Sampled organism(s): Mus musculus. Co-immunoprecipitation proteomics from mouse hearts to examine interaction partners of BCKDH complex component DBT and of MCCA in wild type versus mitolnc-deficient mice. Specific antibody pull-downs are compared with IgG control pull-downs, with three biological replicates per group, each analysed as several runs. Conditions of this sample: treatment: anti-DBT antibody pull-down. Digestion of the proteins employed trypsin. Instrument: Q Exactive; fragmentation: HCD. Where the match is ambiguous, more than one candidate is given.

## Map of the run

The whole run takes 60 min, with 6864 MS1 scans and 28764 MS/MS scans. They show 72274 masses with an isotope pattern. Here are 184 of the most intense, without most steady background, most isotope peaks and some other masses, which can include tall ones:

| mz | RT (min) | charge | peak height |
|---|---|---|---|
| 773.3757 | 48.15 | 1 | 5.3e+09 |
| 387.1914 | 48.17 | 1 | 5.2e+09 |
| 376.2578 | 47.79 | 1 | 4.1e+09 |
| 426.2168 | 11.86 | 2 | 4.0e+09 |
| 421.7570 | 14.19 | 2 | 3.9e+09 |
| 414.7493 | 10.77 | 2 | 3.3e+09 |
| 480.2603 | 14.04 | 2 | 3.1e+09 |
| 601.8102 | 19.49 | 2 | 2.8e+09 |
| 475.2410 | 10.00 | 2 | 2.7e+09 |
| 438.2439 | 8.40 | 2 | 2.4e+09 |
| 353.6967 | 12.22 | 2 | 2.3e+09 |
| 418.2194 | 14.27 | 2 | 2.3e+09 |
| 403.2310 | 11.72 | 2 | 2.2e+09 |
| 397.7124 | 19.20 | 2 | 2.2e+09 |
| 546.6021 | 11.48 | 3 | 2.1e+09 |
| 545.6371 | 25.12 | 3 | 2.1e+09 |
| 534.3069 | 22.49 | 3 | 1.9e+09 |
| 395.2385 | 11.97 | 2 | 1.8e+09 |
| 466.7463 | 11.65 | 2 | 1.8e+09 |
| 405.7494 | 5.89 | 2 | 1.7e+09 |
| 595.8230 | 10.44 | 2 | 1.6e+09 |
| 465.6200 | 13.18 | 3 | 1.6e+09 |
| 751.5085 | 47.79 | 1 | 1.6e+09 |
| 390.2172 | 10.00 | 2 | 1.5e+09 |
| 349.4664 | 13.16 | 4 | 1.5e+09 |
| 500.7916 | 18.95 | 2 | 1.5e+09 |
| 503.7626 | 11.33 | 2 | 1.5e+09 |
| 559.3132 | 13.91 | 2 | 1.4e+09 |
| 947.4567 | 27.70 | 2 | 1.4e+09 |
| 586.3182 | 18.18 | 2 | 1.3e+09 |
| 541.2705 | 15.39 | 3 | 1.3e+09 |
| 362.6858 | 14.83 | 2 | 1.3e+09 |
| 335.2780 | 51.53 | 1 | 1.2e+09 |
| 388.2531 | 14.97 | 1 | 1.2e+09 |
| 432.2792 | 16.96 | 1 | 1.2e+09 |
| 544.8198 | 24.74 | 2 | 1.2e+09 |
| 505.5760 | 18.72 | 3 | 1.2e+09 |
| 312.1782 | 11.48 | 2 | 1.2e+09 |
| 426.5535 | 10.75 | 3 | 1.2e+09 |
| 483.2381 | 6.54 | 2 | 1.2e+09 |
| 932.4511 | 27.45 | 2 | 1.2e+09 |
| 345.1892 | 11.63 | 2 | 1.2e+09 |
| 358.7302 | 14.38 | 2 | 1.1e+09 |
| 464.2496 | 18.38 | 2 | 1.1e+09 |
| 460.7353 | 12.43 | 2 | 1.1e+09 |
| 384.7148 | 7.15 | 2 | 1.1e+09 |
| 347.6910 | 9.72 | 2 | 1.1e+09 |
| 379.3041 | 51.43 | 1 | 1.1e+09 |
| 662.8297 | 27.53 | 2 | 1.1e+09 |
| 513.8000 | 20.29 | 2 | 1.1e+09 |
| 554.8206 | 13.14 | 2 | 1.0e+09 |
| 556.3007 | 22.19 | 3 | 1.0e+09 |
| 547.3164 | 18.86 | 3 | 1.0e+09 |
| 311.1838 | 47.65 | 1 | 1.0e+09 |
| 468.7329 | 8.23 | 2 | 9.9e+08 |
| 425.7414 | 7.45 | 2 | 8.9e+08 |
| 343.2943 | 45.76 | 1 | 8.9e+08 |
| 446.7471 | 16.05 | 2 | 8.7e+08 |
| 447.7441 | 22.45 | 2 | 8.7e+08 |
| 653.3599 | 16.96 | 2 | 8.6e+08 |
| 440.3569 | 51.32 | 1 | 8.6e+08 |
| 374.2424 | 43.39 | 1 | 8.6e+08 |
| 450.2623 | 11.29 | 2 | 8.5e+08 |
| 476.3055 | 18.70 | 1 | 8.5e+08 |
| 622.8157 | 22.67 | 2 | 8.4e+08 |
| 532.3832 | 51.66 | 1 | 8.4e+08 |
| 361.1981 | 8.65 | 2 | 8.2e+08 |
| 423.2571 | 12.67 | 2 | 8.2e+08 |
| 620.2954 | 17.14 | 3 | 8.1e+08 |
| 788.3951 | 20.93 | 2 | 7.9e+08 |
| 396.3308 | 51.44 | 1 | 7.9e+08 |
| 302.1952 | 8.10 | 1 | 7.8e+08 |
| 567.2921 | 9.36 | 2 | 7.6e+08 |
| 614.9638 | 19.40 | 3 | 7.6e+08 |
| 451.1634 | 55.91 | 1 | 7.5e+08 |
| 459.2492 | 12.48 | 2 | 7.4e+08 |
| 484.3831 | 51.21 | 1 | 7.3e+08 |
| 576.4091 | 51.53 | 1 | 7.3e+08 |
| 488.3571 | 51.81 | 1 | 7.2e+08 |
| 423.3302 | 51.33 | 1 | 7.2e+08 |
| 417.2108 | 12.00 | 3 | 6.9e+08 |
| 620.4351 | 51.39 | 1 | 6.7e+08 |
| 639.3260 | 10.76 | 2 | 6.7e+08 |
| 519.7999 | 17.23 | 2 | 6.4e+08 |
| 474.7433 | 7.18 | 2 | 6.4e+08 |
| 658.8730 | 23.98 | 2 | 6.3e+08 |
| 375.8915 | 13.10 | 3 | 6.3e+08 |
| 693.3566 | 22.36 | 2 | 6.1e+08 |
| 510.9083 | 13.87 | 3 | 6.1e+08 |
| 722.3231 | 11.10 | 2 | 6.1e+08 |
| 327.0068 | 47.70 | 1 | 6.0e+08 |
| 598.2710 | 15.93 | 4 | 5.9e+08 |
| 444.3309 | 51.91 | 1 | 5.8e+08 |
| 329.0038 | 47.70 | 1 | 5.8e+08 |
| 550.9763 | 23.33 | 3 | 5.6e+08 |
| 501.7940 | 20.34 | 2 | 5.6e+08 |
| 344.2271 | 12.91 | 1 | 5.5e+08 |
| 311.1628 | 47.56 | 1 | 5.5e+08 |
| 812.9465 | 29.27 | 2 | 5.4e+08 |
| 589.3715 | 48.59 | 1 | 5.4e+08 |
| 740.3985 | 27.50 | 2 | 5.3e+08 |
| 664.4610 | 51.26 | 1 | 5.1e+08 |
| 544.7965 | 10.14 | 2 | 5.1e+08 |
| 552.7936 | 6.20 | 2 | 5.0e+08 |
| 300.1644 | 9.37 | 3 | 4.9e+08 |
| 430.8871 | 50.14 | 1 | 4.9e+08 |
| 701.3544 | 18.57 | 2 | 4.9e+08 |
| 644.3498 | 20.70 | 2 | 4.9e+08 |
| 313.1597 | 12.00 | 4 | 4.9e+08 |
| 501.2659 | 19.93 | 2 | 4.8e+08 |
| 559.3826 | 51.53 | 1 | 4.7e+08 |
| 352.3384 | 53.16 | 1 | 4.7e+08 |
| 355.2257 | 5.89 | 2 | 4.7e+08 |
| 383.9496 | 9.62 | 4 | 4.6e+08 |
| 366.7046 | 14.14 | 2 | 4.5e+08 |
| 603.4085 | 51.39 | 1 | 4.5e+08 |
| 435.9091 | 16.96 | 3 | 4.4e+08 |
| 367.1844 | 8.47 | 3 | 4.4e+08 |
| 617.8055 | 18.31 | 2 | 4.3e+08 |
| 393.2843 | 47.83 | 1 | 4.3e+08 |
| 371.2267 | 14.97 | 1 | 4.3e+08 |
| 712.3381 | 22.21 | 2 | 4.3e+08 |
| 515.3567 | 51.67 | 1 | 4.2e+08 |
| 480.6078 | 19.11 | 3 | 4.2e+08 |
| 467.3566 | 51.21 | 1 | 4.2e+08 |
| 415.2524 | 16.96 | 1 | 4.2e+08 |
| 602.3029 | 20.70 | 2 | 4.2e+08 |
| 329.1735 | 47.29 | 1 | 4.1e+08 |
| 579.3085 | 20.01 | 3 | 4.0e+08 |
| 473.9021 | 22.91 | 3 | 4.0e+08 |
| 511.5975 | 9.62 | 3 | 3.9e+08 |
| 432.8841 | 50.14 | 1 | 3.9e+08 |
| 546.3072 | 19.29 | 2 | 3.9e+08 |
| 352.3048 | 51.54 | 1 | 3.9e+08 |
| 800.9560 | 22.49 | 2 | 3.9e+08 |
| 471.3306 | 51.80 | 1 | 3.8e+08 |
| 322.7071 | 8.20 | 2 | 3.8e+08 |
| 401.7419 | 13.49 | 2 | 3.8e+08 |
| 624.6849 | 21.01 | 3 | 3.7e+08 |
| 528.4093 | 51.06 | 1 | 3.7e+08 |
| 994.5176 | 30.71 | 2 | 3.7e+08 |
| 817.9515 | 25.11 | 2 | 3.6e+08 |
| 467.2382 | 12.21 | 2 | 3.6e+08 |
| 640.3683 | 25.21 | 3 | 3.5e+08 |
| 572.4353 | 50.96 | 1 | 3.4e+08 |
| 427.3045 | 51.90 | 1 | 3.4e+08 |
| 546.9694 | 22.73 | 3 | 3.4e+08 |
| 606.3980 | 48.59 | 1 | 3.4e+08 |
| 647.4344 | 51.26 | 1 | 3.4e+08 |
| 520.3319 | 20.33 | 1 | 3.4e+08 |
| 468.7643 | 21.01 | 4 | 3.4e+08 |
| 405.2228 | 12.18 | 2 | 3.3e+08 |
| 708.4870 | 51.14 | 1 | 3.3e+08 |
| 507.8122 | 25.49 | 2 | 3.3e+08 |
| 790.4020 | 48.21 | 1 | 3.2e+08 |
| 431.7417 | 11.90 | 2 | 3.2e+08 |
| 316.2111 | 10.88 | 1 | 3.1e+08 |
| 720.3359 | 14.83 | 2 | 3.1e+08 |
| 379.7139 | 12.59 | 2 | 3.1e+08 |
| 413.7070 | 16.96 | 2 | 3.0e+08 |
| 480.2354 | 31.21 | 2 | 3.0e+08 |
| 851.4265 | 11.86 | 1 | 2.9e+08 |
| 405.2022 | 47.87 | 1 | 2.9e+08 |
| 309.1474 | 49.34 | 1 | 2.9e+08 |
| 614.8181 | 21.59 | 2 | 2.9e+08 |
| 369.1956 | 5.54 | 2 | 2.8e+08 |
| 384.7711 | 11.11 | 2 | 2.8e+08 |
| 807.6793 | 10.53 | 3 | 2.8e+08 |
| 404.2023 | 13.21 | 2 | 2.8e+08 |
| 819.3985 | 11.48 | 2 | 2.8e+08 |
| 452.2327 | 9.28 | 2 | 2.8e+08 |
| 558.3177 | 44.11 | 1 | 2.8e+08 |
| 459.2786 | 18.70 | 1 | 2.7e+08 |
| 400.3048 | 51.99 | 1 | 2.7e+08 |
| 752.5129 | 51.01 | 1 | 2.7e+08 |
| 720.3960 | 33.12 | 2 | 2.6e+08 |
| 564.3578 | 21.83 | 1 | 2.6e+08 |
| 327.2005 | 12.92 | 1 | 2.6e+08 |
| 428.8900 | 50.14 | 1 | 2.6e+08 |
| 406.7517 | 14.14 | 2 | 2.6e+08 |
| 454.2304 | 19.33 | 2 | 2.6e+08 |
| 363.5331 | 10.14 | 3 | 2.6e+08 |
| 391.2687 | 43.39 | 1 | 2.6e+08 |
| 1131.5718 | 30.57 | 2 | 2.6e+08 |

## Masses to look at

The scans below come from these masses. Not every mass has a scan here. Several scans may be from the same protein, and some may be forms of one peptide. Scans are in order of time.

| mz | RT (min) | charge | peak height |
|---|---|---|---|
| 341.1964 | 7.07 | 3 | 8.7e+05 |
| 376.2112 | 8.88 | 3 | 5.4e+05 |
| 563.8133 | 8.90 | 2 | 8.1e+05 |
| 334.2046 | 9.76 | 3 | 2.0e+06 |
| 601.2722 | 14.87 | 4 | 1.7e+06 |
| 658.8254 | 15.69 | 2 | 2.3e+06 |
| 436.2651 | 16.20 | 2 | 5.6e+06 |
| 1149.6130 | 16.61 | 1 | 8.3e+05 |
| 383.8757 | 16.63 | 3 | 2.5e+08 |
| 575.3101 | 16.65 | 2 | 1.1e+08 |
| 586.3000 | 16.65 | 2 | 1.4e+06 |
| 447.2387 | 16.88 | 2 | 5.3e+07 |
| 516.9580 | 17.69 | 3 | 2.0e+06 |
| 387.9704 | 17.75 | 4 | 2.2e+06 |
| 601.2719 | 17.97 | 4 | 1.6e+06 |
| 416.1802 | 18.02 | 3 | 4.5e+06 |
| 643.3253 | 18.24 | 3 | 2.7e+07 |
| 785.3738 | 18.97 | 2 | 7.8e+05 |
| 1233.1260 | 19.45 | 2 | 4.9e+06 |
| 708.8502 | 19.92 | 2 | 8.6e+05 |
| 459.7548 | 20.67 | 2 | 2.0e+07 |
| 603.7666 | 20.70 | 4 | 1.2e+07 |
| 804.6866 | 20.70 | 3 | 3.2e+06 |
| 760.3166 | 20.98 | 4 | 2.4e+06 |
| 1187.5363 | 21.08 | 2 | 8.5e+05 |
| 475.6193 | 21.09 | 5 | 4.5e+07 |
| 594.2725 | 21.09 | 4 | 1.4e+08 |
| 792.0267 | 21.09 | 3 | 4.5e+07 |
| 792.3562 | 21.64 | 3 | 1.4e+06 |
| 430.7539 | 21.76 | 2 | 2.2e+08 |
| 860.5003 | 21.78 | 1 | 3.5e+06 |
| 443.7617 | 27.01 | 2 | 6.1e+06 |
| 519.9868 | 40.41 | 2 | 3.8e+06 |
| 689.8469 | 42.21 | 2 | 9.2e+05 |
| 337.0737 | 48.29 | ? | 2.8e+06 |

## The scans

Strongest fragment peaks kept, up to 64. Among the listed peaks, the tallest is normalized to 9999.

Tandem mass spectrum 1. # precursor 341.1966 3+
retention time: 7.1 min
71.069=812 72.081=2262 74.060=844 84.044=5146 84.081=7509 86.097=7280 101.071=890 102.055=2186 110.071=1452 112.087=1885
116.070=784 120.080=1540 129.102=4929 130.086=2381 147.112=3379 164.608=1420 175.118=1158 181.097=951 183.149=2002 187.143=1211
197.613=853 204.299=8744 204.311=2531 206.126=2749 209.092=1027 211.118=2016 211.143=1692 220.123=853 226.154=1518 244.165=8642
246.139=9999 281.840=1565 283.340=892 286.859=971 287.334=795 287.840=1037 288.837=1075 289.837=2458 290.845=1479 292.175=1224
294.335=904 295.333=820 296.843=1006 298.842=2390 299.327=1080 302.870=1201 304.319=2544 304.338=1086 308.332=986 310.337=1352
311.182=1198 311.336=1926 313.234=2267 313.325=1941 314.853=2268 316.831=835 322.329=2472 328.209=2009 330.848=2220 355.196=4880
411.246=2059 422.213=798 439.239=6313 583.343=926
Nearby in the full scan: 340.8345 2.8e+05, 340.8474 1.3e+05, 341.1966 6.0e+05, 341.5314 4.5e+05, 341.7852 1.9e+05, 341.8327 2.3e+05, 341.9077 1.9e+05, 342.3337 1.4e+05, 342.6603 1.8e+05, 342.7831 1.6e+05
Interpreted peaks:
147.112 y1 +K
74.060 y1(2+)
244.165 y2 +P
583.343 y5 +PLE
292.175 y5(2+)
311.182 b3 +[+26.0157]-ARG
439.239 b4 +Q
220.123 b4(2+)
129.102 y1-H2O
130.086 y1-NH3
226.154 y2-H2O
355.196 y3-H2O
422.213 b4-NH3
211.118 b4-H2O(2+)
411.246 a4
84.044 immonium E-H2O
84.081 immonium K-NH3
86.097 immonium L/I
101.071 immonium Q
102.055 immonium E
112.087 immonium R-NH3
Putative peptide: [+26.0157]-ARGQPLEPK
Conf.: 75%

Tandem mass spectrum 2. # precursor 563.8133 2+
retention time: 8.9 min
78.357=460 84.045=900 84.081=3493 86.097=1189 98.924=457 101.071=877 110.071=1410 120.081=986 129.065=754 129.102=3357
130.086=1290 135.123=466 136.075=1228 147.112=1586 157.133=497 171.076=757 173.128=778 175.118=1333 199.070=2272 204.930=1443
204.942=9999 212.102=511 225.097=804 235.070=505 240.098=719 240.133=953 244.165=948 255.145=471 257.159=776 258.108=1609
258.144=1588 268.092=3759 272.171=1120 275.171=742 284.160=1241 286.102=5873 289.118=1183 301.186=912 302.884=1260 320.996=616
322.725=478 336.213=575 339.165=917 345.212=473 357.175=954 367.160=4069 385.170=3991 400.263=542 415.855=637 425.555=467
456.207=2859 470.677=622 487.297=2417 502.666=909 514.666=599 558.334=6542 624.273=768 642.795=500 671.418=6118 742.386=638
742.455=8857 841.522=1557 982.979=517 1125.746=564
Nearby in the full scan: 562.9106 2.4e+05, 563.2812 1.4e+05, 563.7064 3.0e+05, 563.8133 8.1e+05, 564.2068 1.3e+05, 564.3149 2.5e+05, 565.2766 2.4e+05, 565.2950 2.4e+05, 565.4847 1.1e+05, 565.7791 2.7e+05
Interpreted peaks:
175.118 y1 +R
272.171 y2 +P
400.263 y3 +K
487.297 y4 +S
558.334 y5 +A
671.418 y6 +I
336.213 y6(2+)
742.455 y7 +A
841.522 y8 +V
199.070 b2 +[+26.0157]-DG
286.102 b3 +S
385.170 b4 +V
456.207 b5 +A
255.145 y2-NH3
268.092 b3-H2O
367.160 b4-H2O
171.076 a2
258.108 a3
357.175 a4
240.133 int(SVA-H2O)
258.144 int(SVA)
84.081 immonium K-NH3
86.097 immonium L/I
Putative peptide: [+26.0157]-DGSVAIASKPR
Conf.: 90%

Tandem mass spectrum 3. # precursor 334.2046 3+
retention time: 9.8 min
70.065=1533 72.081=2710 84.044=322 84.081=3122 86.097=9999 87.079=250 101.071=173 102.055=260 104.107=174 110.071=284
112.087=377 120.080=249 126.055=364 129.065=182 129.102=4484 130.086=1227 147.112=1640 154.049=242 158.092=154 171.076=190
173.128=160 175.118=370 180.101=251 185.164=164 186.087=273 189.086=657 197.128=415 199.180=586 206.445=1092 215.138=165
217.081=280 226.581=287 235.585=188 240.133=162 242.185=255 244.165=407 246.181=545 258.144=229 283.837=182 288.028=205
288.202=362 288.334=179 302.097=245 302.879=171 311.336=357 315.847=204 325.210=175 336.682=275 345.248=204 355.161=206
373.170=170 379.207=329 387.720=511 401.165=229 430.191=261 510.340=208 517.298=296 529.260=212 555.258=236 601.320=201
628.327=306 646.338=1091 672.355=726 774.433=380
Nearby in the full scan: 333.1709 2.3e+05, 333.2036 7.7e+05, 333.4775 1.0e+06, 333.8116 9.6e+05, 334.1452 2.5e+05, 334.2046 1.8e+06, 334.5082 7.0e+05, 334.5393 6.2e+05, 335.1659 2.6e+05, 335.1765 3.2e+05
Interpreted peaks:
147.112 y1 +K
246.181 y2 +V
345.248 y3 +V
173.128 y3(2+)
517.298 y5 +GD
646.338 y6 +E
774.433 y7 +K
387.720 y7(2+)
129.102 y1-H2O
130.086 y1-NH3
628.327 y6-H2O
379.207 y7-NH3(2+)
199.180 a2
240.133 int(KE-H2O)
242.185 int(IK)
258.144 int(KE)
302.097 int(EGD)
401.165 int(EGDV)
430.191 int(KEGD)
72.081 immonium V
84.044 immonium E-H2O
84.081 immonium K-NH3
86.097 immonium L/I
102.055 immonium E
Putative peptide: LIKEGDVVK
Conf.: 99%

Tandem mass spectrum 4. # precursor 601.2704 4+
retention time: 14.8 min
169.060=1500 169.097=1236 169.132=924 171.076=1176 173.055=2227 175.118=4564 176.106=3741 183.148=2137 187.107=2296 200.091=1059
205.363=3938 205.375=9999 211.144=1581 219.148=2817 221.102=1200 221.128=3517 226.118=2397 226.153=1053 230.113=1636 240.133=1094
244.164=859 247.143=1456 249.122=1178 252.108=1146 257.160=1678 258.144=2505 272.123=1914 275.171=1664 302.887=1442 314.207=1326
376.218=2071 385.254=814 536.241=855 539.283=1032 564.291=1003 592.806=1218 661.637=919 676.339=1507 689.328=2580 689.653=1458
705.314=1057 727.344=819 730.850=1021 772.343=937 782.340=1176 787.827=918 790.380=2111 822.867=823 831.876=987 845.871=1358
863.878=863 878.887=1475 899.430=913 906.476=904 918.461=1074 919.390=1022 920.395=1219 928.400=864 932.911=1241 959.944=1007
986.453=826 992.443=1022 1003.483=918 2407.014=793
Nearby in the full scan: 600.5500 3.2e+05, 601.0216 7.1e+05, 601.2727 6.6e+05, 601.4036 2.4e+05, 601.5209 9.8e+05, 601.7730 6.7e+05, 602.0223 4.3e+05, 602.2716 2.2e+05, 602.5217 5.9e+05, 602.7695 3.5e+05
Interpreted peaks:
275.171 y2 +QK
376.218 y3 +T
539.283 y4 +Y
676.339 y5 +H
226.118 y5(3+)
790.380 y6 +N
689.328 y11(2+)
992.443 y16(2+)
173.055 b2 +GD
272.123 b3 +V
257.160 y2-H2O
258.144 y2-NH3
932.911 y15-H2O(2+)
Putative peptide: GDVFTC[+57.0215]S[+27.9949]VMHEALHNHYTQK
Conf.: 60%
Next best: GDVFT[+27.9949]C[+57.0215]SVMHEALHNHYTQK (25%)
Same sequence; the site is what is uncertain.

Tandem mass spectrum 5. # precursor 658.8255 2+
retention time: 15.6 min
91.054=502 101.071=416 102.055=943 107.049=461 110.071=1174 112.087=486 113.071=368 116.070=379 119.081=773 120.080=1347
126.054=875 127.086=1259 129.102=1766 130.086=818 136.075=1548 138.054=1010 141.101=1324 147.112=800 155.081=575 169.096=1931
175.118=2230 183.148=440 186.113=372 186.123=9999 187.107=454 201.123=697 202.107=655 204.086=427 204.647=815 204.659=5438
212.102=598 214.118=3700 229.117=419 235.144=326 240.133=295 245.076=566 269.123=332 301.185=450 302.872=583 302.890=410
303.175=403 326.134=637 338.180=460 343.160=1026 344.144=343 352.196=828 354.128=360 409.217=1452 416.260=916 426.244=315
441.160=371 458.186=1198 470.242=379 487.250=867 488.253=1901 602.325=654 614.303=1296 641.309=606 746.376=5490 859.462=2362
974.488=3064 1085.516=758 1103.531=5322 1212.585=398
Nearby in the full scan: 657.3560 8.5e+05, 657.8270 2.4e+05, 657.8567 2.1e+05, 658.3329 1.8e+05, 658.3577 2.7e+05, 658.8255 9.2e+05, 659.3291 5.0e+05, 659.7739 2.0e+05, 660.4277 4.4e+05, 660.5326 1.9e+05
Interpreted peaks:
175.118 y1 +R
303.175 y2 +Q
416.260 y3 +L
602.325 y5 +GE
746.376 y7 +SG
859.462 y8 +L
974.488 y9 +D
1103.531 y10 +E
214.118 b2 +NV
343.160 b3 +E
458.186 b4 +D
1085.516 y10-H2O
326.134 b3-NH3
441.160 b4-NH3
186.123 a2
201.123 int(LS)
229.117 int(VE)
245.076 int(ED)
344.144 int(VED)
101.071 immonium Q
102.055 immonium E
112.087 immonium R-NH3
Putative peptide: NVEDLSGGELQR
Conf.: 99%

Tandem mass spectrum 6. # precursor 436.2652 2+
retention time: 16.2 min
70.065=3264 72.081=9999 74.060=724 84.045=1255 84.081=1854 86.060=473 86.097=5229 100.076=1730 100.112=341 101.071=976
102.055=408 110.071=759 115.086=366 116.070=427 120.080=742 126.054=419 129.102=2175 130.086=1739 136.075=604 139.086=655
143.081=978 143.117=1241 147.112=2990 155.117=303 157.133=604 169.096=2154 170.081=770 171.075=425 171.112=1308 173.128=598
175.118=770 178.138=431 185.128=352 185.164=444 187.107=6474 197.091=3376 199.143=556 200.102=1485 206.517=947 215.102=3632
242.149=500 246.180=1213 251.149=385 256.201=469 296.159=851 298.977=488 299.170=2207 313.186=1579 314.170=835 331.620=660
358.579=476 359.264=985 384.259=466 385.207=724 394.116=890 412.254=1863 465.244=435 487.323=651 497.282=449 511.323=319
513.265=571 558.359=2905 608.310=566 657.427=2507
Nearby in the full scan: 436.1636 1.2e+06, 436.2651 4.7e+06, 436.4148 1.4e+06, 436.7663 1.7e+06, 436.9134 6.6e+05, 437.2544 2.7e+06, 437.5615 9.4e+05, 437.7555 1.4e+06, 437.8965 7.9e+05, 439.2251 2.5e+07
Interpreted peaks:
147.112 y1 +K
246.180 y2 +V
359.264 y3 +L
487.323 y4 +Q
558.359 y5 +A
657.427 y6 +V
215.102 b2 +[+26.0157]-ST
314.170 b3 +V
385.207 b4 +A
513.265 b5 +Q
129.102 y1-H2O
130.086 y1-NH3
197.091 b2-H2O
296.159 b3-H2O
86.060 a1
187.107 a2
143.117 int(VA-CO)
171.112 int(VA)
200.102 int(AQ)
242.149 int(QL)
299.170 int(VAQ)
313.186 int(AQL)
412.254 int(VAQL)
72.081 immonium V
74.060 immonium T
84.045 immonium Q-NH3
84.081 immonium K-NH3
86.097 immonium L/I
101.071 immonium Q
Putative peptide: [+26.0157]-STVAQLVK
Conf.: 85%

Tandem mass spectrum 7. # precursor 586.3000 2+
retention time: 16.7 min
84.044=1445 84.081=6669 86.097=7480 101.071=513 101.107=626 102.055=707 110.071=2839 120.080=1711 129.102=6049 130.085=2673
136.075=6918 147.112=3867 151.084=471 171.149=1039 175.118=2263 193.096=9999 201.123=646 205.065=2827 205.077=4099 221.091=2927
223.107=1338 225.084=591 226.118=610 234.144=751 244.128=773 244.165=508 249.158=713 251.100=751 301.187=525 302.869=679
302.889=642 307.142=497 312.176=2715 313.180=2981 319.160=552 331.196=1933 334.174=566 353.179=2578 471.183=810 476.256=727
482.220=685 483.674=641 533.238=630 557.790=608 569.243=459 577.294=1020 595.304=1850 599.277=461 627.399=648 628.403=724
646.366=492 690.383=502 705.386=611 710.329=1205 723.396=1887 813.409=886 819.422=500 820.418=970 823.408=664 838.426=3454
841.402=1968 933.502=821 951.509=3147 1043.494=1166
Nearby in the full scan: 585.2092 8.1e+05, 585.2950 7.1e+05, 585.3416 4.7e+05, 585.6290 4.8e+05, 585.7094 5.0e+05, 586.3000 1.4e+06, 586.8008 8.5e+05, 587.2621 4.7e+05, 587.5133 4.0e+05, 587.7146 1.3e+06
Interpreted peaks:
147.112 y1 +K
234.144 y2 +S
331.196 y3 +P
482.220 y4 +E[+21.9819]
595.304 y5 +L
723.396 y6 +K
838.426 y7 +D
951.509 y8 +L
476.256 y8(2+)
557.790 y9(2+) +Y
221.091 b2 +GY
334.174 b3 +L
577.294 b5 +DK
690.383 b6 +L
841.402 b7 +E[+21.9819]
129.102 y1-H2O
130.085 y1-NH3
705.386 y6-H2O
820.418 y7-H2O
933.502 y8-H2O
193.096 a2
813.409 a7
244.128 int(DK)
84.081 immonium K-NH3
86.097 immonium L/I
101.107 immonium K
136.075 immonium Y
Putative peptide: GYLDKLEPSK and a sodium ion in place of a proton (+21.982 Da), position not fixed by the fragments
Conf.: 90%

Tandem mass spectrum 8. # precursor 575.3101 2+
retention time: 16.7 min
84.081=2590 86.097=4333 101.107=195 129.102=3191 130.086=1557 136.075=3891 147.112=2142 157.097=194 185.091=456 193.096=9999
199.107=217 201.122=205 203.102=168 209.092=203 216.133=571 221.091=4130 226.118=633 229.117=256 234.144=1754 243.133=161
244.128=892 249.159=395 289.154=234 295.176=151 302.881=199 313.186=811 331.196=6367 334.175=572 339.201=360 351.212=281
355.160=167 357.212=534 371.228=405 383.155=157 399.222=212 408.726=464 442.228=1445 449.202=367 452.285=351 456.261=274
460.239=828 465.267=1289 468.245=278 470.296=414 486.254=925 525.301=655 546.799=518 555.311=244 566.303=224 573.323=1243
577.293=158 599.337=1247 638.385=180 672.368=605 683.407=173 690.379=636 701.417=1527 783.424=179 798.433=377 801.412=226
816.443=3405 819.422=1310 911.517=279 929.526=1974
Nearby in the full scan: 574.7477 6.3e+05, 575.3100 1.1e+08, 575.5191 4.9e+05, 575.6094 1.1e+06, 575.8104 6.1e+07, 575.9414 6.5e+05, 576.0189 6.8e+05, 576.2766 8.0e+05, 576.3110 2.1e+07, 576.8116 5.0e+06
Compared with scan 7, the neutral mass is about 21.98 Da lighter. Shared peaks include that scan's b2, b3, b5, b6, y1, y2 and y3. Shifted by that mass: that scan's b7 to 819.422, y4 to 460.239, y5 to 573.323, y6 to 701.417, y7 to 816.443.
Interpreted peaks:
147.112 y1 +K
234.144 y2 +S
331.196 y3 +P
460.239 y4 +E
573.323 y5 +L
701.417 y6 +K
351.212 y6(2+)
816.443 y7 +D
408.726 y7(2+)
929.526 y8 +L
465.267 y8(2+)
546.799 y9(2+) +Y
221.091 b2 +GY
334.175 b3 +L
449.202 b4 +D
577.293 b5 +K
289.154 b5(2+)
690.379 b6 +L
819.422 b7 +E
129.102 y1-H2O
130.086 y1-NH3
216.133 y2-H2O
313.186 y3-H2O
442.228 y4-H2O
555.311 y5-H2O
683.407 y6-H2O
798.433 y7-H2O
911.517 y8-H2O
456.261 y8-H2O(2+)
672.368 b6-H2O
801.412 b7-H2O
193.096 a2
566.303 precursor-H2O(2+)
157.097 int(PS-CO)
185.091 int(PS)
201.122 int(LD-CO)
229.117 int(LD)
243.133 int(LE)
244.128 int(DK)
357.212 int(LDK)
371.228 int(KLE)
470.296 int(LDKL)
486.254 int(DKLE)
84.081 immonium K-NH3
86.097 immonium L/I
101.107 immonium K
136.075 immonium Y
Putative peptide: GYLDKLEPSK
Conf.: 99%

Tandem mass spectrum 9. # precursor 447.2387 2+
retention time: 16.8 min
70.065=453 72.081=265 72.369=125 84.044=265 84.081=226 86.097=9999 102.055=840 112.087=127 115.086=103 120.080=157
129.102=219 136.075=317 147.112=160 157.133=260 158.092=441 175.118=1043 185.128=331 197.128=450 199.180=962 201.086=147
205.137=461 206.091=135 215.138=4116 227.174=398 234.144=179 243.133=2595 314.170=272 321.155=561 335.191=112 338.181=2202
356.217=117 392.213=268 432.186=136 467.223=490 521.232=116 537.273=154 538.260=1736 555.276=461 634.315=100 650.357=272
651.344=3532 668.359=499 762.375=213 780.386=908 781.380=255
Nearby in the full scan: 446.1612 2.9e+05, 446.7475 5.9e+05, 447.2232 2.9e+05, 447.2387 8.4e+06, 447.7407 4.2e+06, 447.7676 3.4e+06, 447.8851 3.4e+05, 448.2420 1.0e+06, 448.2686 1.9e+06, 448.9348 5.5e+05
Interpreted peaks:
175.118 y1 +R
338.181 y2 +Y
467.223 y3 +Q[+0.9840]
538.260 y4 +A
651.344 y5 +L
780.386 y6 +E
243.133 b2 +LE
356.217 b3 +L
158.092 y1-NH3
321.155 y2-NH3
521.232 y4-NH3
634.315 y5-NH3
762.375 y6-H2O
215.138 a2
157.133 int(LA-CO)
185.128 int(LA)
201.086 int(AQ[+0.9840])
314.170 int(ELA)
84.044 immonium E-H2O
86.097 immonium L/I
102.055 immonium E
112.087 immonium R-NH3
136.075 immonium Y
Putative peptide: LELAQ[+0.9840]YR
Conf.: 99%

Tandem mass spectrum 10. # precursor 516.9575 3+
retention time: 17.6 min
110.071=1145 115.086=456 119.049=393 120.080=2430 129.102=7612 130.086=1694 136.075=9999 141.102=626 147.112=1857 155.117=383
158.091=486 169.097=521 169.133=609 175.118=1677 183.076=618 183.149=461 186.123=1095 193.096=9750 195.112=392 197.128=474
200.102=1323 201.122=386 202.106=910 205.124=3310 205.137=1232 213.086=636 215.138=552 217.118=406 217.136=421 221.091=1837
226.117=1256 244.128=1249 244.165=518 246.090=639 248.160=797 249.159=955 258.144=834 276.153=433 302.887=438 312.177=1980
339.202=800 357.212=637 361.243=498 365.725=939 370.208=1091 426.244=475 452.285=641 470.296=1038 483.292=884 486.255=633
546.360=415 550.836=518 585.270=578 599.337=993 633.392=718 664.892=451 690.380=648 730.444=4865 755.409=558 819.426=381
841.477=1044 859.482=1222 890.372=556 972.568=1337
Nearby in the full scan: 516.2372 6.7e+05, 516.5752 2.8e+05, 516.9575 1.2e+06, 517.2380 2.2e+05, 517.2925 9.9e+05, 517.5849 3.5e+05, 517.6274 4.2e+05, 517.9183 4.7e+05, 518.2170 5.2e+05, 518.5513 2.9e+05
Against scan 8, the neutral mass is about 399.25 Da heavier. Shared peaks include scan 8's b2, b6, b7 and y1. Moved by the same mass, divided by the ion's charge: scan 8's y2 to 633.392 (y5 here), y3 to 730.444 (y6 here), y4 to 859.482 (y7 here), y5 to 972.568 (y8 here), y6(2+) to 550.836 (y9(2+) here).
Interpreted peaks:
147.112 y1 +K
248.160 y2 +T
361.243 y3 +I
546.360 y4 +K[+57.0215]
633.392 y5 +S
730.444 y6 +P
365.725 y6(2+)
859.482 y7 +E
972.568 y8 +L
550.836 y9(2+) +K
664.892 y11(2+) +LD
221.091 b2 +GY
690.380 b6
819.426 b7 +E
129.102 y1-H2O
130.086 y1-NH3
357.212 y6-NH3(2+)
841.477 y7-H2O
193.096 a2
197.128 int(IT-H2O)
215.138 int(IT)
244.128 int(DK)
370.208 int(PSK[+57.0215])
470.296 int(LDKL)
483.292 int(PSK[+57.0215]I)
486.255 int(DKLE)
136.075 immonium Y
Putative peptide: GYLDKLEPSK[+57.0215]ITK
Conf.: 90%

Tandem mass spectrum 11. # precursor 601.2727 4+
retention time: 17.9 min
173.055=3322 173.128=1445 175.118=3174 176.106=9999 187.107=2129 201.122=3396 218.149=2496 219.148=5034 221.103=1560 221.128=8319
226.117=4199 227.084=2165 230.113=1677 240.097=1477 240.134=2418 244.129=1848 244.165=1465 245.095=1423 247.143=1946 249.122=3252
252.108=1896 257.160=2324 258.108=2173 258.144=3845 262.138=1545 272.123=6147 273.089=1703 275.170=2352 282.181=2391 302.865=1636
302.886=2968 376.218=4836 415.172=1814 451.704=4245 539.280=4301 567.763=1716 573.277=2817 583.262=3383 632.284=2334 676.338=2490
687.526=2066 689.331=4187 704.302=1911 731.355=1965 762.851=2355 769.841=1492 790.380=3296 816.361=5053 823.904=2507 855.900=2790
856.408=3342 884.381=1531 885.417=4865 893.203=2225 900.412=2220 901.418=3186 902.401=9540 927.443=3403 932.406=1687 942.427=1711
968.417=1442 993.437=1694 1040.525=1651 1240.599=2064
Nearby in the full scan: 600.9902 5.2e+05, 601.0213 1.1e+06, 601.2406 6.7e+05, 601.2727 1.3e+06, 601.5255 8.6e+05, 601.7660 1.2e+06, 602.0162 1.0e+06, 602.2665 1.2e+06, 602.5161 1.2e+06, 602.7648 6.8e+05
Interpreted peaks:
275.170 y2 +QK
376.218 y3 +T
539.280 y4 +Y
676.338 y5 +H
226.117 y5(3+)
790.380 y6 +N
927.443 y7 +H
1040.525 y8 +L
1240.599 y10 +EA
689.331 y11(2+) +H
173.055 b2 +GD
272.123 b3 +V
257.160 y2-H2O
258.144 y2-NH3
244.129 a3
415.172 int(NHY)
Putative peptide: GDVFTC[+57.0215]S[+27.9949]VMHEALHNHYTQK
Conf.: 60%
Next best: GDVFT[+27.9949]C[+57.0215]SVMHEALHNHYTQK (25%)
Same sequence; the site is what is uncertain.

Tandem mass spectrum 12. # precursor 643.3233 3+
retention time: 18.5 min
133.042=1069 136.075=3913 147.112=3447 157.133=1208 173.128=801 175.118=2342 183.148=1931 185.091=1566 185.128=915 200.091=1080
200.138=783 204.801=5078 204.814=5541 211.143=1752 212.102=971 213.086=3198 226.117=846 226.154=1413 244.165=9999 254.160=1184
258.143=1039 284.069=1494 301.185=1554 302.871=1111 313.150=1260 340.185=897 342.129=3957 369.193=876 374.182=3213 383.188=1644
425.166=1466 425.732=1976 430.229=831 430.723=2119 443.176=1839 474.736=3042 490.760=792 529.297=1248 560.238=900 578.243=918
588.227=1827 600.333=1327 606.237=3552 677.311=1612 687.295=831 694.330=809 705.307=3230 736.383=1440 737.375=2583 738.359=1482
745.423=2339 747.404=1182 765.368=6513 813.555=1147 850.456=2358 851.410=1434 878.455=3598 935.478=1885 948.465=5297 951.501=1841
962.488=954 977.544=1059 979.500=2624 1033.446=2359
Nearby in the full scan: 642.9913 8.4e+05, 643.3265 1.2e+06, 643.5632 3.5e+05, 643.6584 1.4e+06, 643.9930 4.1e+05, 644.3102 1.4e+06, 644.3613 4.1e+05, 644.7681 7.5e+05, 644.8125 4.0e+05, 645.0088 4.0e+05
Interpreted peaks: nothing assigned
Putative peptide: unknown

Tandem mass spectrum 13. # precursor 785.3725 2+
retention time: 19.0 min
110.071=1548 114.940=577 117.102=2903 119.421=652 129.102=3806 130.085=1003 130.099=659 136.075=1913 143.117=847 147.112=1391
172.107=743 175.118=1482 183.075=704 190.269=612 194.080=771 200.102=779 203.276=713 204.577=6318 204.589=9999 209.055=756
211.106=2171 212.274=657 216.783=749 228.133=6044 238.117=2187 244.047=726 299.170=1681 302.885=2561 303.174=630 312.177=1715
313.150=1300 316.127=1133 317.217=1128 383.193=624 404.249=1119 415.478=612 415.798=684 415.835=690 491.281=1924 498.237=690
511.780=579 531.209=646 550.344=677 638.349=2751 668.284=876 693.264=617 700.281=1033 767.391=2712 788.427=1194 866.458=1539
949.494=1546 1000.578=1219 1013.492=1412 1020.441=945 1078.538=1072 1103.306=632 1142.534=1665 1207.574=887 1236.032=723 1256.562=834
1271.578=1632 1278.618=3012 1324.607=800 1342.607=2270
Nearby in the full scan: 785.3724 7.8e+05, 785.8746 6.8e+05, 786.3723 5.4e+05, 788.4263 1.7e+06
Interpreted peaks:
147.112 y1 +K
317.217 y3 +GL
404.249 y4 +S
491.281 y5 +S
638.349 y6 +F
767.391 y7 +E
866.458 y8 +V
1013.492 y9 +M[+15.9949]
1142.534 y10 +E
1271.578 y11 +E
1342.607 y12 +A
228.133 b2 +VQ
299.170 b3 +A
129.102 y1-H2O
130.085 y1-NH3
949.494 y9-CH4SO
1078.538 y10-CH4SO
1207.574 y11-CH4SO
1278.618 y12-CH4SO
1324.607 y12-H2O
211.106 b2-NH3
Putative peptide: VQAEEM[+15.9949]VEFSSGLK
Conf.: 99%

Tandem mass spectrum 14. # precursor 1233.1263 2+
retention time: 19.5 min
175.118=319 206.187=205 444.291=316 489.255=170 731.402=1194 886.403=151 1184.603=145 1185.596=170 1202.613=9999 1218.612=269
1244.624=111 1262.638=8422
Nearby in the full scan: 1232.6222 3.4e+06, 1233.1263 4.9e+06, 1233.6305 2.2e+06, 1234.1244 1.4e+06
Interpreted peaks:
175.118 y1 +R
731.402 y6
1202.613 b11
1244.624 y11-NH3
1184.603 b11-H2O
1185.596 b11-NH3
Putative peptide: DLETEIKGKGMQVSTDTLDVQR with an M+2 precursor
Conf.: 60%

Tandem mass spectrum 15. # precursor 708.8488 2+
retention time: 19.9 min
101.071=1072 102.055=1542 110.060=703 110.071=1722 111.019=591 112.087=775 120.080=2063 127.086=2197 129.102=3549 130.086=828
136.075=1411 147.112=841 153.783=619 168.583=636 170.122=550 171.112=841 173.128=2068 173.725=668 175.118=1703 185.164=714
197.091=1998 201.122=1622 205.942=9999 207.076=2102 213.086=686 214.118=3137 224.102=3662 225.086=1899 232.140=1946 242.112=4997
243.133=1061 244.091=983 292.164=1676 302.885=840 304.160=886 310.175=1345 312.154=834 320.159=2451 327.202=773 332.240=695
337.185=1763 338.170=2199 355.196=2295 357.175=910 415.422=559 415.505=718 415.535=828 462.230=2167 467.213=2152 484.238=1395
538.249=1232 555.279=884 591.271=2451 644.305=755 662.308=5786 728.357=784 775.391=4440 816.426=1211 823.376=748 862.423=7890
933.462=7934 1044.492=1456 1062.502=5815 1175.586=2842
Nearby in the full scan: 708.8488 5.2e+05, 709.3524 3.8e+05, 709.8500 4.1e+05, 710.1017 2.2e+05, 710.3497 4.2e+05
Interpreted peaks:
175.118 y1 +R
232.140 y2 +G
462.230 y4 +TE
591.271 y5 +E
662.308 y6 +A
775.391 y7 +L
862.423 y8 +S
933.462 y9 +A
1062.502 y10 +E
1175.586 y11 +L
242.112 b2 +[+26.0157]-QS
355.196 b3 +L
484.238 b4 +E
555.279 b5 +A
1044.492 y10-H2O
224.102 b2-H2O
225.086 b2-NH3
337.185 b3-H2O
338.170 b3-NH3
467.213 b4-NH3
538.249 b5-NH3
127.086 a1
214.118 a2
327.202 a3
173.128 int(SL-CO)
201.122 int(SL)
243.133 int(LE)
101.071 immonium Q
102.055 immonium E
112.087 immonium R-NH3
Putative peptide: [+26.0157]-QSLEASLAETEGR
Conf.: 75%

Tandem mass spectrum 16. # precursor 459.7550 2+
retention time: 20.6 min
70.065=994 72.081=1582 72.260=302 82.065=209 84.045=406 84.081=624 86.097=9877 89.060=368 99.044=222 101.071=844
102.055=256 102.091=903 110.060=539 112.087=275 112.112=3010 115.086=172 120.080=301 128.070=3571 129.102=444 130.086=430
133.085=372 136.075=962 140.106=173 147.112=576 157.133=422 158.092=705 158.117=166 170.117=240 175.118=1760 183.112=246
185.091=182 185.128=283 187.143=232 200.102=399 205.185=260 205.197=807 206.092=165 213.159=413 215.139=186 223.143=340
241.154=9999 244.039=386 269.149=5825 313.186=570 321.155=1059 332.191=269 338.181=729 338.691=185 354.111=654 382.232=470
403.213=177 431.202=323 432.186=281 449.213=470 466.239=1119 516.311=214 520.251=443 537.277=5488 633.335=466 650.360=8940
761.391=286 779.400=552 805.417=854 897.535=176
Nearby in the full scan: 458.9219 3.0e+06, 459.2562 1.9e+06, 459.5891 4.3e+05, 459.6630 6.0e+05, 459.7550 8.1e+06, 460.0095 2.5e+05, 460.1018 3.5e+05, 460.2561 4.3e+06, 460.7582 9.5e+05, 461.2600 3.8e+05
Interpreted peaks:
175.118 y1 +R
338.181 y2 +Y
466.239 y3 +Q
537.277 y4 +A
650.360 y5 +L
779.400 y6 +E
140.106 b1 +[+26.0157]-L
269.149 b2 +E
382.232 b3 +L
158.092 y1-NH3
321.155 y2-NH3
449.213 y3-NH3
520.251 y4-NH3
633.335 y5-NH3
761.391 y6-H2O
112.112 a1
241.154 a2
157.133 int(LA-CO)
185.128 int(LA)
200.102 int(AQ)
313.186 int(LAQ)
84.045 immonium E-H2O
86.097 immonium L/I
101.071 immonium Q
102.055 immonium E
112.087 immonium R-NH3
136.075 immonium Y
Putative peptide: [+26.0157]-LELAQYR
Conf.: 85%

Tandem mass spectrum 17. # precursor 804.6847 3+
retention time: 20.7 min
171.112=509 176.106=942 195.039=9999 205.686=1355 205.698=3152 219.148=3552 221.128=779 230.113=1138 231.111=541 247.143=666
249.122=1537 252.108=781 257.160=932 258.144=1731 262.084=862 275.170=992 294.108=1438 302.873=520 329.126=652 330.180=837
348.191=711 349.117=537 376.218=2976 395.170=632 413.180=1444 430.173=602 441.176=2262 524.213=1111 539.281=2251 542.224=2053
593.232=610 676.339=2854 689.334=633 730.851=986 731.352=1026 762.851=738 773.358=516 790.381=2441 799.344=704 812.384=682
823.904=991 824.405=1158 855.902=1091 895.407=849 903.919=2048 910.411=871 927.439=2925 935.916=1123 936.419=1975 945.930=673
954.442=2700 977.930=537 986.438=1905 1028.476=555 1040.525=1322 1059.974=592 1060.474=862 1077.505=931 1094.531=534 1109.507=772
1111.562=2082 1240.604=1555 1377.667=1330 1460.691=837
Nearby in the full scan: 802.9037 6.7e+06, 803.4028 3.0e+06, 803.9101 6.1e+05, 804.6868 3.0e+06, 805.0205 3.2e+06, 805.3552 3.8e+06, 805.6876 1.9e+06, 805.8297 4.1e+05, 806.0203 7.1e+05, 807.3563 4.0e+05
Interpreted peaks:
275.170 y2 +QK
376.218 y3 +T
539.281 y4 +Y
676.339 y5 +H
790.381 y6 +N
927.439 y7 +H
1040.525 y8 +L
1111.562 y9 +A
1240.604 y10 +E
1377.667 y11 +H
689.334 y11(2+)
762.851 y12(2+) +M[+15.9949]
812.384 y13(2+) +V
855.902 y14(2+) +S
935.916 y15(2+) +C[+57.0215]
986.438 y16(2+) +T
1059.974 y17(2+) +F
1109.507 y18(2+) +V
195.039 b2 +GD[+21.9819]
294.108 b3 +V
441.176 b4 +F
542.224 b5 +T
257.160 y2-H2O
258.144 y2-NH3
773.358 y6-NH3
910.411 y7-NH3
1094.531 y9-NH3
1460.691 y12-CH4SO
730.851 y12-CH4SO(2+)
823.904 y14-CH4SO(2+)
903.919 y15-CH4SO(2+)
954.442 y16-CH4SO(2+)
977.930 y16-NH3(2+)
1077.505 y18-CH4SO(2+)
524.213 b5-H2O
413.180 a4
219.148 int(VF-CO)
221.128 int(FT-CO)
230.113 int(TQ)
231.111 int(FT-H2O)
247.143 int(VF)
249.122 int(FT)
252.108 int(HN)
262.084 int(TC[+57.0215])
330.180 int(VFT-H2O)
348.191 int(VFT)
349.117 int(TC[+57.0215]S)
731.352 y12-CH4SO(2+)+i
824.405 y14-CH4SO(2+)+i
936.419 y15(2+)+i
1060.474 y17(2+)+i
Putative peptide: GDVFTC[+57.0215]SVM[+15.9949]HEALHNHYTQK + a sodium ion in place of a proton (+21.982 Da) (site open)
Conf.: 90%

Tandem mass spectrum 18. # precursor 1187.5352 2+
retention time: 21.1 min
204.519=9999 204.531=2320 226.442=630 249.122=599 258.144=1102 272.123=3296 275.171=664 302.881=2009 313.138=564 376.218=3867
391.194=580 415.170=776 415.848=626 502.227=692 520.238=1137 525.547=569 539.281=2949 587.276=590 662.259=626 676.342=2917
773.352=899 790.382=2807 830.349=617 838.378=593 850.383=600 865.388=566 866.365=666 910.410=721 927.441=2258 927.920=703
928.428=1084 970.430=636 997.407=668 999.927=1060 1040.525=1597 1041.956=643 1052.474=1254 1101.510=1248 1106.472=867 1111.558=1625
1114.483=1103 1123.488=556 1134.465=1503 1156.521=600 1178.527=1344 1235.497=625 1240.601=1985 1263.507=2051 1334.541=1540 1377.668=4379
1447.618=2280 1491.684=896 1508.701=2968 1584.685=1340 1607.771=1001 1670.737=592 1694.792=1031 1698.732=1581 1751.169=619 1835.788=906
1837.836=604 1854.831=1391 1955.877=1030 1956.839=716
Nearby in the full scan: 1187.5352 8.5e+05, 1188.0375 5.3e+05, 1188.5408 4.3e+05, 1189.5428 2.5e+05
Relative to scan 17, this peptide measures about 37.98 Da lighter. The peaks in common include scan 17's y4, y5, y6, y7, y8, y9, y10 and y11.
Interpreted peaks:
275.171 y2 +QK
376.218 y3 +T
539.281 y4 +Y
676.342 y5 +H
790.382 y6 +N
927.441 y7 +H
1040.525 y8 +L
1111.558 y9 +A
1240.601 y10 +E
1377.668 y11 +H
1508.701 y12 +M
1607.771 y13 +V
1694.792 y14 +S
1854.831 y15 +C[+57.0215]
927.920 y15(2+)
1955.877 y16 +T
1101.510 y18(2+) +VF
272.123 b3 +GDV
520.238 b5 +FT
866.365 b8 +C[+57.0215]SV
997.407 b9 +M
1134.465 b10 +H
1263.507 b11 +E
1334.541 b12 +A
1447.618 b13 +L
1584.685 b14 +H
1698.732 b15 +N
1835.788 b16 +H
999.927 b17(2+) +Y
1114.483 b19(2+) +TQ
258.144 y2-NH3
773.352 y6-NH3
910.410 y7-NH3
1491.684 y12-NH3
502.227 b5-H2O
662.259 b6-H2O
838.378 a8
1106.472 a10
1670.737 a15
1178.527 precursor-H2O(2+)
249.122 int(FT)
415.170 int(NHY)
928.428 y15(2+)+i
Putative peptide: GDVFTC[+57.0215]SVMHEALHNHYTQK
Conf.: 99%

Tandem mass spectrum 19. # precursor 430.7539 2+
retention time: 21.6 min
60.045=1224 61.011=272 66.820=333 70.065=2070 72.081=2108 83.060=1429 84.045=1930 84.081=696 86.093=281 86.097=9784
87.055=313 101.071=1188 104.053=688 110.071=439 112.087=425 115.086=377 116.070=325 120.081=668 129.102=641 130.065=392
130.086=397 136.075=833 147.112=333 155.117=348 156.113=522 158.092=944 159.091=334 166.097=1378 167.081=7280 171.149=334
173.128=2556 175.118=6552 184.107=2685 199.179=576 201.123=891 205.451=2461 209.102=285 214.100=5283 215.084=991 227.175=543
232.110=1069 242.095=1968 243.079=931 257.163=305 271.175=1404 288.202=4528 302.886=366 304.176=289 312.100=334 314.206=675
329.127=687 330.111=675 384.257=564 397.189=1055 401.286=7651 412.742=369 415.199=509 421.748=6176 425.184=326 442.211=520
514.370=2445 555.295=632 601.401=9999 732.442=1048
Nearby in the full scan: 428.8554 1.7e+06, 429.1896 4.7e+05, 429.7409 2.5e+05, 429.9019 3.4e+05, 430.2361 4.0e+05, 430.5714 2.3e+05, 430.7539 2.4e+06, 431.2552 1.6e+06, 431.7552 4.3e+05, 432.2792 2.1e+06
Interpreted peaks:
175.118 y1 +R
288.202 y2 +L
401.286 y3 +L
514.370 y4 +L
601.401 y5 +S
732.442 y6 +M
158.092 y1-NH3
271.175 y2-NH3
384.257 y3-NH3
242.095 b2-H2O
243.079 b2-NH3
329.127 b3-H2O
330.111 b3-NH3
442.211 b4-H2O
555.295 b5-H2O
101.071 a1
232.110 a2
421.748 precursor-H2O(2+)
173.128 int(SL-CO)
199.179 int(LL-CO)
201.123 int(SL)
227.175 int(LL)
314.206 int(SLL)
60.045 immonium S
84.045 immonium Q-NH3
86.097 immonium L/I
104.053 immonium M
112.087 immonium R-NH3
Putative peptide: QMSLLLR
Conf.: 99%

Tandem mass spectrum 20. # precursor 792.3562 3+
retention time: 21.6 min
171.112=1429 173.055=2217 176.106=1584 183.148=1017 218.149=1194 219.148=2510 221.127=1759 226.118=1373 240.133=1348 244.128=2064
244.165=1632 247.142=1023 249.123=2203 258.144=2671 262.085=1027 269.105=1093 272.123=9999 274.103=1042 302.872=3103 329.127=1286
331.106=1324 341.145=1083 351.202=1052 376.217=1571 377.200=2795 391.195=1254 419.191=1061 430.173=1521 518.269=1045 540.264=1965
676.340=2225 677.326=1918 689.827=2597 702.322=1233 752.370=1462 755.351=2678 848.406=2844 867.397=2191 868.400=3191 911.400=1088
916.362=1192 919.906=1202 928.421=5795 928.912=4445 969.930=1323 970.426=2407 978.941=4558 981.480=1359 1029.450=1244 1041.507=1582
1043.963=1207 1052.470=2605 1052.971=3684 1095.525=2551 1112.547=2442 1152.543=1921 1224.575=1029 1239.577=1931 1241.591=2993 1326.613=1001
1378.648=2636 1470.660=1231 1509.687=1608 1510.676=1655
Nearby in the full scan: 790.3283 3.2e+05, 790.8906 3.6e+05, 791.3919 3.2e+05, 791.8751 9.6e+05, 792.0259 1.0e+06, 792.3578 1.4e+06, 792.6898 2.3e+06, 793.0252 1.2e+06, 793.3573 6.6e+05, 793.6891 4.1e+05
Relative to scan 18, this peptide measures about 0.99 Da heavier. Recurring here: that scan's b3. Moved by the same mass: that scan's y3 to 377.200, y4 to 540.264, y5 to 677.326, y7 to 928.421, y8 to 1041.507.
Interpreted peaks:
377.200 y3 +TQ[+0.9840]K
540.264 y4 +Y
677.326 y5 +H
928.421 y7 +HN
1041.507 y8 +L
1112.547 y9 +A
1241.591 y10 +E
1378.648 y11 +H
689.827 y11(2+)
1509.687 y12 +M
755.351 y12(2+)
848.406 y14(2+) +SV
978.941 y16(2+) +TC[+57.0215]
1052.470 y17(2+) +F
173.055 b2 +GD
272.123 b3 +V
419.191 b4 +F
258.144 y2-H2O
911.400 y7-NH3
1095.525 y9-NH3
919.906 y15-NH3(2+)
969.930 y16-H2O(2+)
970.426 y16-NH3(2+)
1043.963 y17-NH3(2+)
244.128 a3
391.195 a4
219.148 int(VF-CO)
221.127 int(FT-CO)
247.142 int(VF)
249.123 int(FT)
262.085 int(TC[+57.0215])
269.105 int(MH)
1052.971 y17(2+)+i
Putative peptide: GDVFTC[+57.0215]SVMHEALHNHYTQ[+0.9840]K
Conf.: 90%

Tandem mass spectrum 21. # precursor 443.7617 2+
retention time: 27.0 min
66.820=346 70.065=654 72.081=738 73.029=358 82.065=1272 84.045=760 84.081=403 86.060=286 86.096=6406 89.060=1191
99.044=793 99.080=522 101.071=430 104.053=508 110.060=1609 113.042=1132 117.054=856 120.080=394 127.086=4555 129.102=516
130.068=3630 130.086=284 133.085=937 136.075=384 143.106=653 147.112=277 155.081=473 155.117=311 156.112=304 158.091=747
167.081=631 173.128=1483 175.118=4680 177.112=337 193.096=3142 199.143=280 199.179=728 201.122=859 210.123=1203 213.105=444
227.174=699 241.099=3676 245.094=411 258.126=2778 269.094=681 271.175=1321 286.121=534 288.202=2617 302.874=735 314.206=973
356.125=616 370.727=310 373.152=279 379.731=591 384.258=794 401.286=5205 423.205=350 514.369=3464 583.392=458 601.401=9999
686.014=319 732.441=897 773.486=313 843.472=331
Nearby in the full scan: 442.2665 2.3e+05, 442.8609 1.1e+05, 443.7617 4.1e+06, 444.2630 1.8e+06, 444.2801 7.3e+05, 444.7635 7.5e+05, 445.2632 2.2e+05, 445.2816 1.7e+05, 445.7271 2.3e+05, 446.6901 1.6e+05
Against scan 19, the neutral mass is about 26.02 Da heavier. Recurring here: scan 19's y1, y2, y3, y4, y5 and y6.
Interpreted peaks:
175.118 y1 +R
288.202 y2 +L
401.286 y3 +L
514.369 y4 +L
601.401 y5 +S
732.441 y6 +M
155.081 b1 +[+26.0157]-Q
286.121 b2 +M
373.152 b3 +S
158.091 y1-NH3
271.175 y2-NH3
384.258 y3-NH3
583.392 y5-H2O
269.094 b2-NH3
356.125 b3-NH3
127.086 a1
258.126 a2
173.128 int(SL-CO)
199.179 int(LL-CO)
201.122 int(SL)
227.174 int(LL)
314.206 int(SLL)
84.045 immonium Q-NH3
86.096 immonium L/I
101.071 immonium Q
104.053 immonium M
Putative peptide: [+26.0157]-QMSLLLR
Conf.: 85%

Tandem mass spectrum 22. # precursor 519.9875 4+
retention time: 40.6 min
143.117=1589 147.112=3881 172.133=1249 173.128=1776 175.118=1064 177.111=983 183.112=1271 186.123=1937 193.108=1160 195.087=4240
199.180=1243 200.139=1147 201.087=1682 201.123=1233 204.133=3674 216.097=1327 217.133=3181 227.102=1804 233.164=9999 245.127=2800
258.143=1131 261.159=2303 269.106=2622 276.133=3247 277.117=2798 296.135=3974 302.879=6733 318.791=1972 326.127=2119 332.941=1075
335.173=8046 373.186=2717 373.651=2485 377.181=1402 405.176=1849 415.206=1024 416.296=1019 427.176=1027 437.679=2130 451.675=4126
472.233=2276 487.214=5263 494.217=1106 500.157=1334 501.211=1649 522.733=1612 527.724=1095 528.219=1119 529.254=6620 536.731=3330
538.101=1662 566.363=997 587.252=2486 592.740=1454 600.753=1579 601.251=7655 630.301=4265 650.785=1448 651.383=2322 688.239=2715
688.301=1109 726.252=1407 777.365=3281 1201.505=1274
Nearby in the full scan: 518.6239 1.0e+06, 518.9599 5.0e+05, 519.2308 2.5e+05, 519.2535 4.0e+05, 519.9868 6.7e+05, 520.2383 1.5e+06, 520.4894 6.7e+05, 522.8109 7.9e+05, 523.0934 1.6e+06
Interpreted peaks: nothing assigned
Putative peptide: no reliable match

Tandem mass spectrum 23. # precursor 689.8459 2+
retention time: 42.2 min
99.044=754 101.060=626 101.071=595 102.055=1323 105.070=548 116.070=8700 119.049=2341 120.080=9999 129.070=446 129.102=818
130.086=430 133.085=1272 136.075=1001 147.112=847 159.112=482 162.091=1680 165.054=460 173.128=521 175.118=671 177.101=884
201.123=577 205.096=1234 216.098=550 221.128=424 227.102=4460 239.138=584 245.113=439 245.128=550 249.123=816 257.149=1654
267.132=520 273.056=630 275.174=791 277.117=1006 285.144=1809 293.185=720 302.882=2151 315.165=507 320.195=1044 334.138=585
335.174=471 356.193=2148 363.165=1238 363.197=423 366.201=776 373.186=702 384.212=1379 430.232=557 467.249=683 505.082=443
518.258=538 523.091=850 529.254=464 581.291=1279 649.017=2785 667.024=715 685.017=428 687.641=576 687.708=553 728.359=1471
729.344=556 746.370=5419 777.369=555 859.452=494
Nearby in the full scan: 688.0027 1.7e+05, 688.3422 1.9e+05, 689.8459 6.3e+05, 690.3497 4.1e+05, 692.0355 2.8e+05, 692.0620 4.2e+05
Interpreted peaks:
116.070 y1 +P
245.113 y2 +E
285.144 b2 +[+42.0106]-EI
384.212 b3 +V
746.370 b6 +TNF
859.452 b7 +L
227.102 y2-H2O
267.132 b2-H2O
366.201 b3-H2O
467.249 b4-H2O
581.291 b5-H2O
728.359 b6-H2O
729.344 b6-NH3
257.149 a2
173.128 int(VT-CO)
177.101 int(GF-CO)
201.123 int(VT)
205.096 int(GF)
216.098 int(TN)
249.123 int(FE-CO)
277.117 int(FE)
315.165 int(VTN)
334.138 int(GFE)
363.165 int(TNF)
102.055 immonium E
120.080 immonium F
Putative peptide: [+42.0106]-EIVTNFLAGFEP
Conf.: 85%

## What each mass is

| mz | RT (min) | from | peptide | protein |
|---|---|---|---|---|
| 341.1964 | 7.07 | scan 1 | [+26.0157]-ARGQPLEPK (uncertain) | - |
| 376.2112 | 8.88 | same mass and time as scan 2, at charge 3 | [+26.0157]-DGSVAIASKPR | Oxct1 |
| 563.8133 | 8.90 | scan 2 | [+26.0157]-DGSVAIASKPR | Oxct1 |
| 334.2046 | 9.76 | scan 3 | LIKEGDVVK | Atp5f1a |
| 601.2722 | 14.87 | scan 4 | GDVFTC[+57.0215]S[+27.9949]VMHEALHNHYTQK (site uncertain) | - |
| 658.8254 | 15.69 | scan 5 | NVEDLSGGELQR | Abce1 |
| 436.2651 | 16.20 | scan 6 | [+26.0157]-STVAQLVK | Atp5f1a |
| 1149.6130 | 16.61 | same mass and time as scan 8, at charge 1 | GYLDKLEPSK | Atp5f1a |
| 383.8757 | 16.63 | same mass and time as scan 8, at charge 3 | GYLDKLEPSK | Atp5f1a |
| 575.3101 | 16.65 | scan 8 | GYLDKLEPSK | Atp5f1a |
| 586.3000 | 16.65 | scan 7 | GYLDKLEPSK plus a sodium ion in place of a proton (+21.982 Da), site not determined | Atp5f1a |
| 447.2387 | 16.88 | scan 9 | LELAQ[+0.9840]YR | Atp5f1a |
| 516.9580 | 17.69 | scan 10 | GYLDKLEPSK[+57.0215]ITK | Atp5f1a |
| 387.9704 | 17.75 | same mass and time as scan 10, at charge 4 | GYLDKLEPSK[+57.0215]ITK | Atp5f1a |
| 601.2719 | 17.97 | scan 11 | GDVFTC[+57.0215]S[+27.9949]VMHEALHNHYTQK (site uncertain) | - |
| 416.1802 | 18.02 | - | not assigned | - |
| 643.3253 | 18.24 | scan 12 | not assigned | - |
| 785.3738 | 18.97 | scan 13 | VQAEEM[+15.9949]VEFSSGLK | Atp5f1a |
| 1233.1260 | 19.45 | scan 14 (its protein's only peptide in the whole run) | DLETEIKGKGMQVSTDTLDVQR with an M+2 precursor (uncertain) | Nebl, if the peptide is right (rests on one peptide) |
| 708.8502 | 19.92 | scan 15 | [+26.0157]-QSLEASLAETEGR (uncertain) | KRT10 of Homo sapiens (or a close relative), a contaminant, if the peptide is right |
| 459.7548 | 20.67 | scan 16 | [+26.0157]-LELAQYR | Atp5f1a |
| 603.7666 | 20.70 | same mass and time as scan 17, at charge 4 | GDVFTC[+57.0215]SVM[+15.9949]HEALHNHYTQK with a sodium ion in place of a proton (+21.982 Da); the site is not settled | - |
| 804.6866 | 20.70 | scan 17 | GDVFTC[+57.0215]SVM[+15.9949]HEALHNHYTQK + a sodium ion in place of a proton (+21.982 Da) (site open) | - |
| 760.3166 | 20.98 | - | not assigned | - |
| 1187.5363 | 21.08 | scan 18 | GDVFTC[+57.0215]SVMHEALHNHYTQK | - |
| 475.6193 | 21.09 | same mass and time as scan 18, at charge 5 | GDVFTC[+57.0215]SVMHEALHNHYTQK | - |
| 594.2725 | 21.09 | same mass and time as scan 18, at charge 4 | GDVFTC[+57.0215]SVMHEALHNHYTQK | - |
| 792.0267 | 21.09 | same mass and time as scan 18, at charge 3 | GDVFTC[+57.0215]SVMHEALHNHYTQK | - |
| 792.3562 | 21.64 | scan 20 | GDVFTC[+57.0215]SVMHEALHNHYTQ[+0.9840]K | - |
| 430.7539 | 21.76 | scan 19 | QMSLLLR | Atp5f1a |
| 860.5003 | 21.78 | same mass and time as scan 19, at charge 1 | QMSLLLR | Atp5f1a |
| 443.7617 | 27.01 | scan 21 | [+26.0157]-QMSLLLR | Atp5f1a |
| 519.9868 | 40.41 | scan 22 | not assigned | - |
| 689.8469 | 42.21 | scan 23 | [+42.0106]-EIVTNFLAGFEP | Atp5f1a |
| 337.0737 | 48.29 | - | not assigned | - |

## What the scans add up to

- Scans 3, 6, 7, 8, 9, 10, 13, 16, 19, 21 and 23: 8 peptides of ATP synthase F(1) complex subunit alpha, mitochondrial (Atp5f1a, Q03265). These scans cover residues 90-103, 124-132, 254-261, 323-329, 435-441, 494-506 and 542-553 of its 553 residues.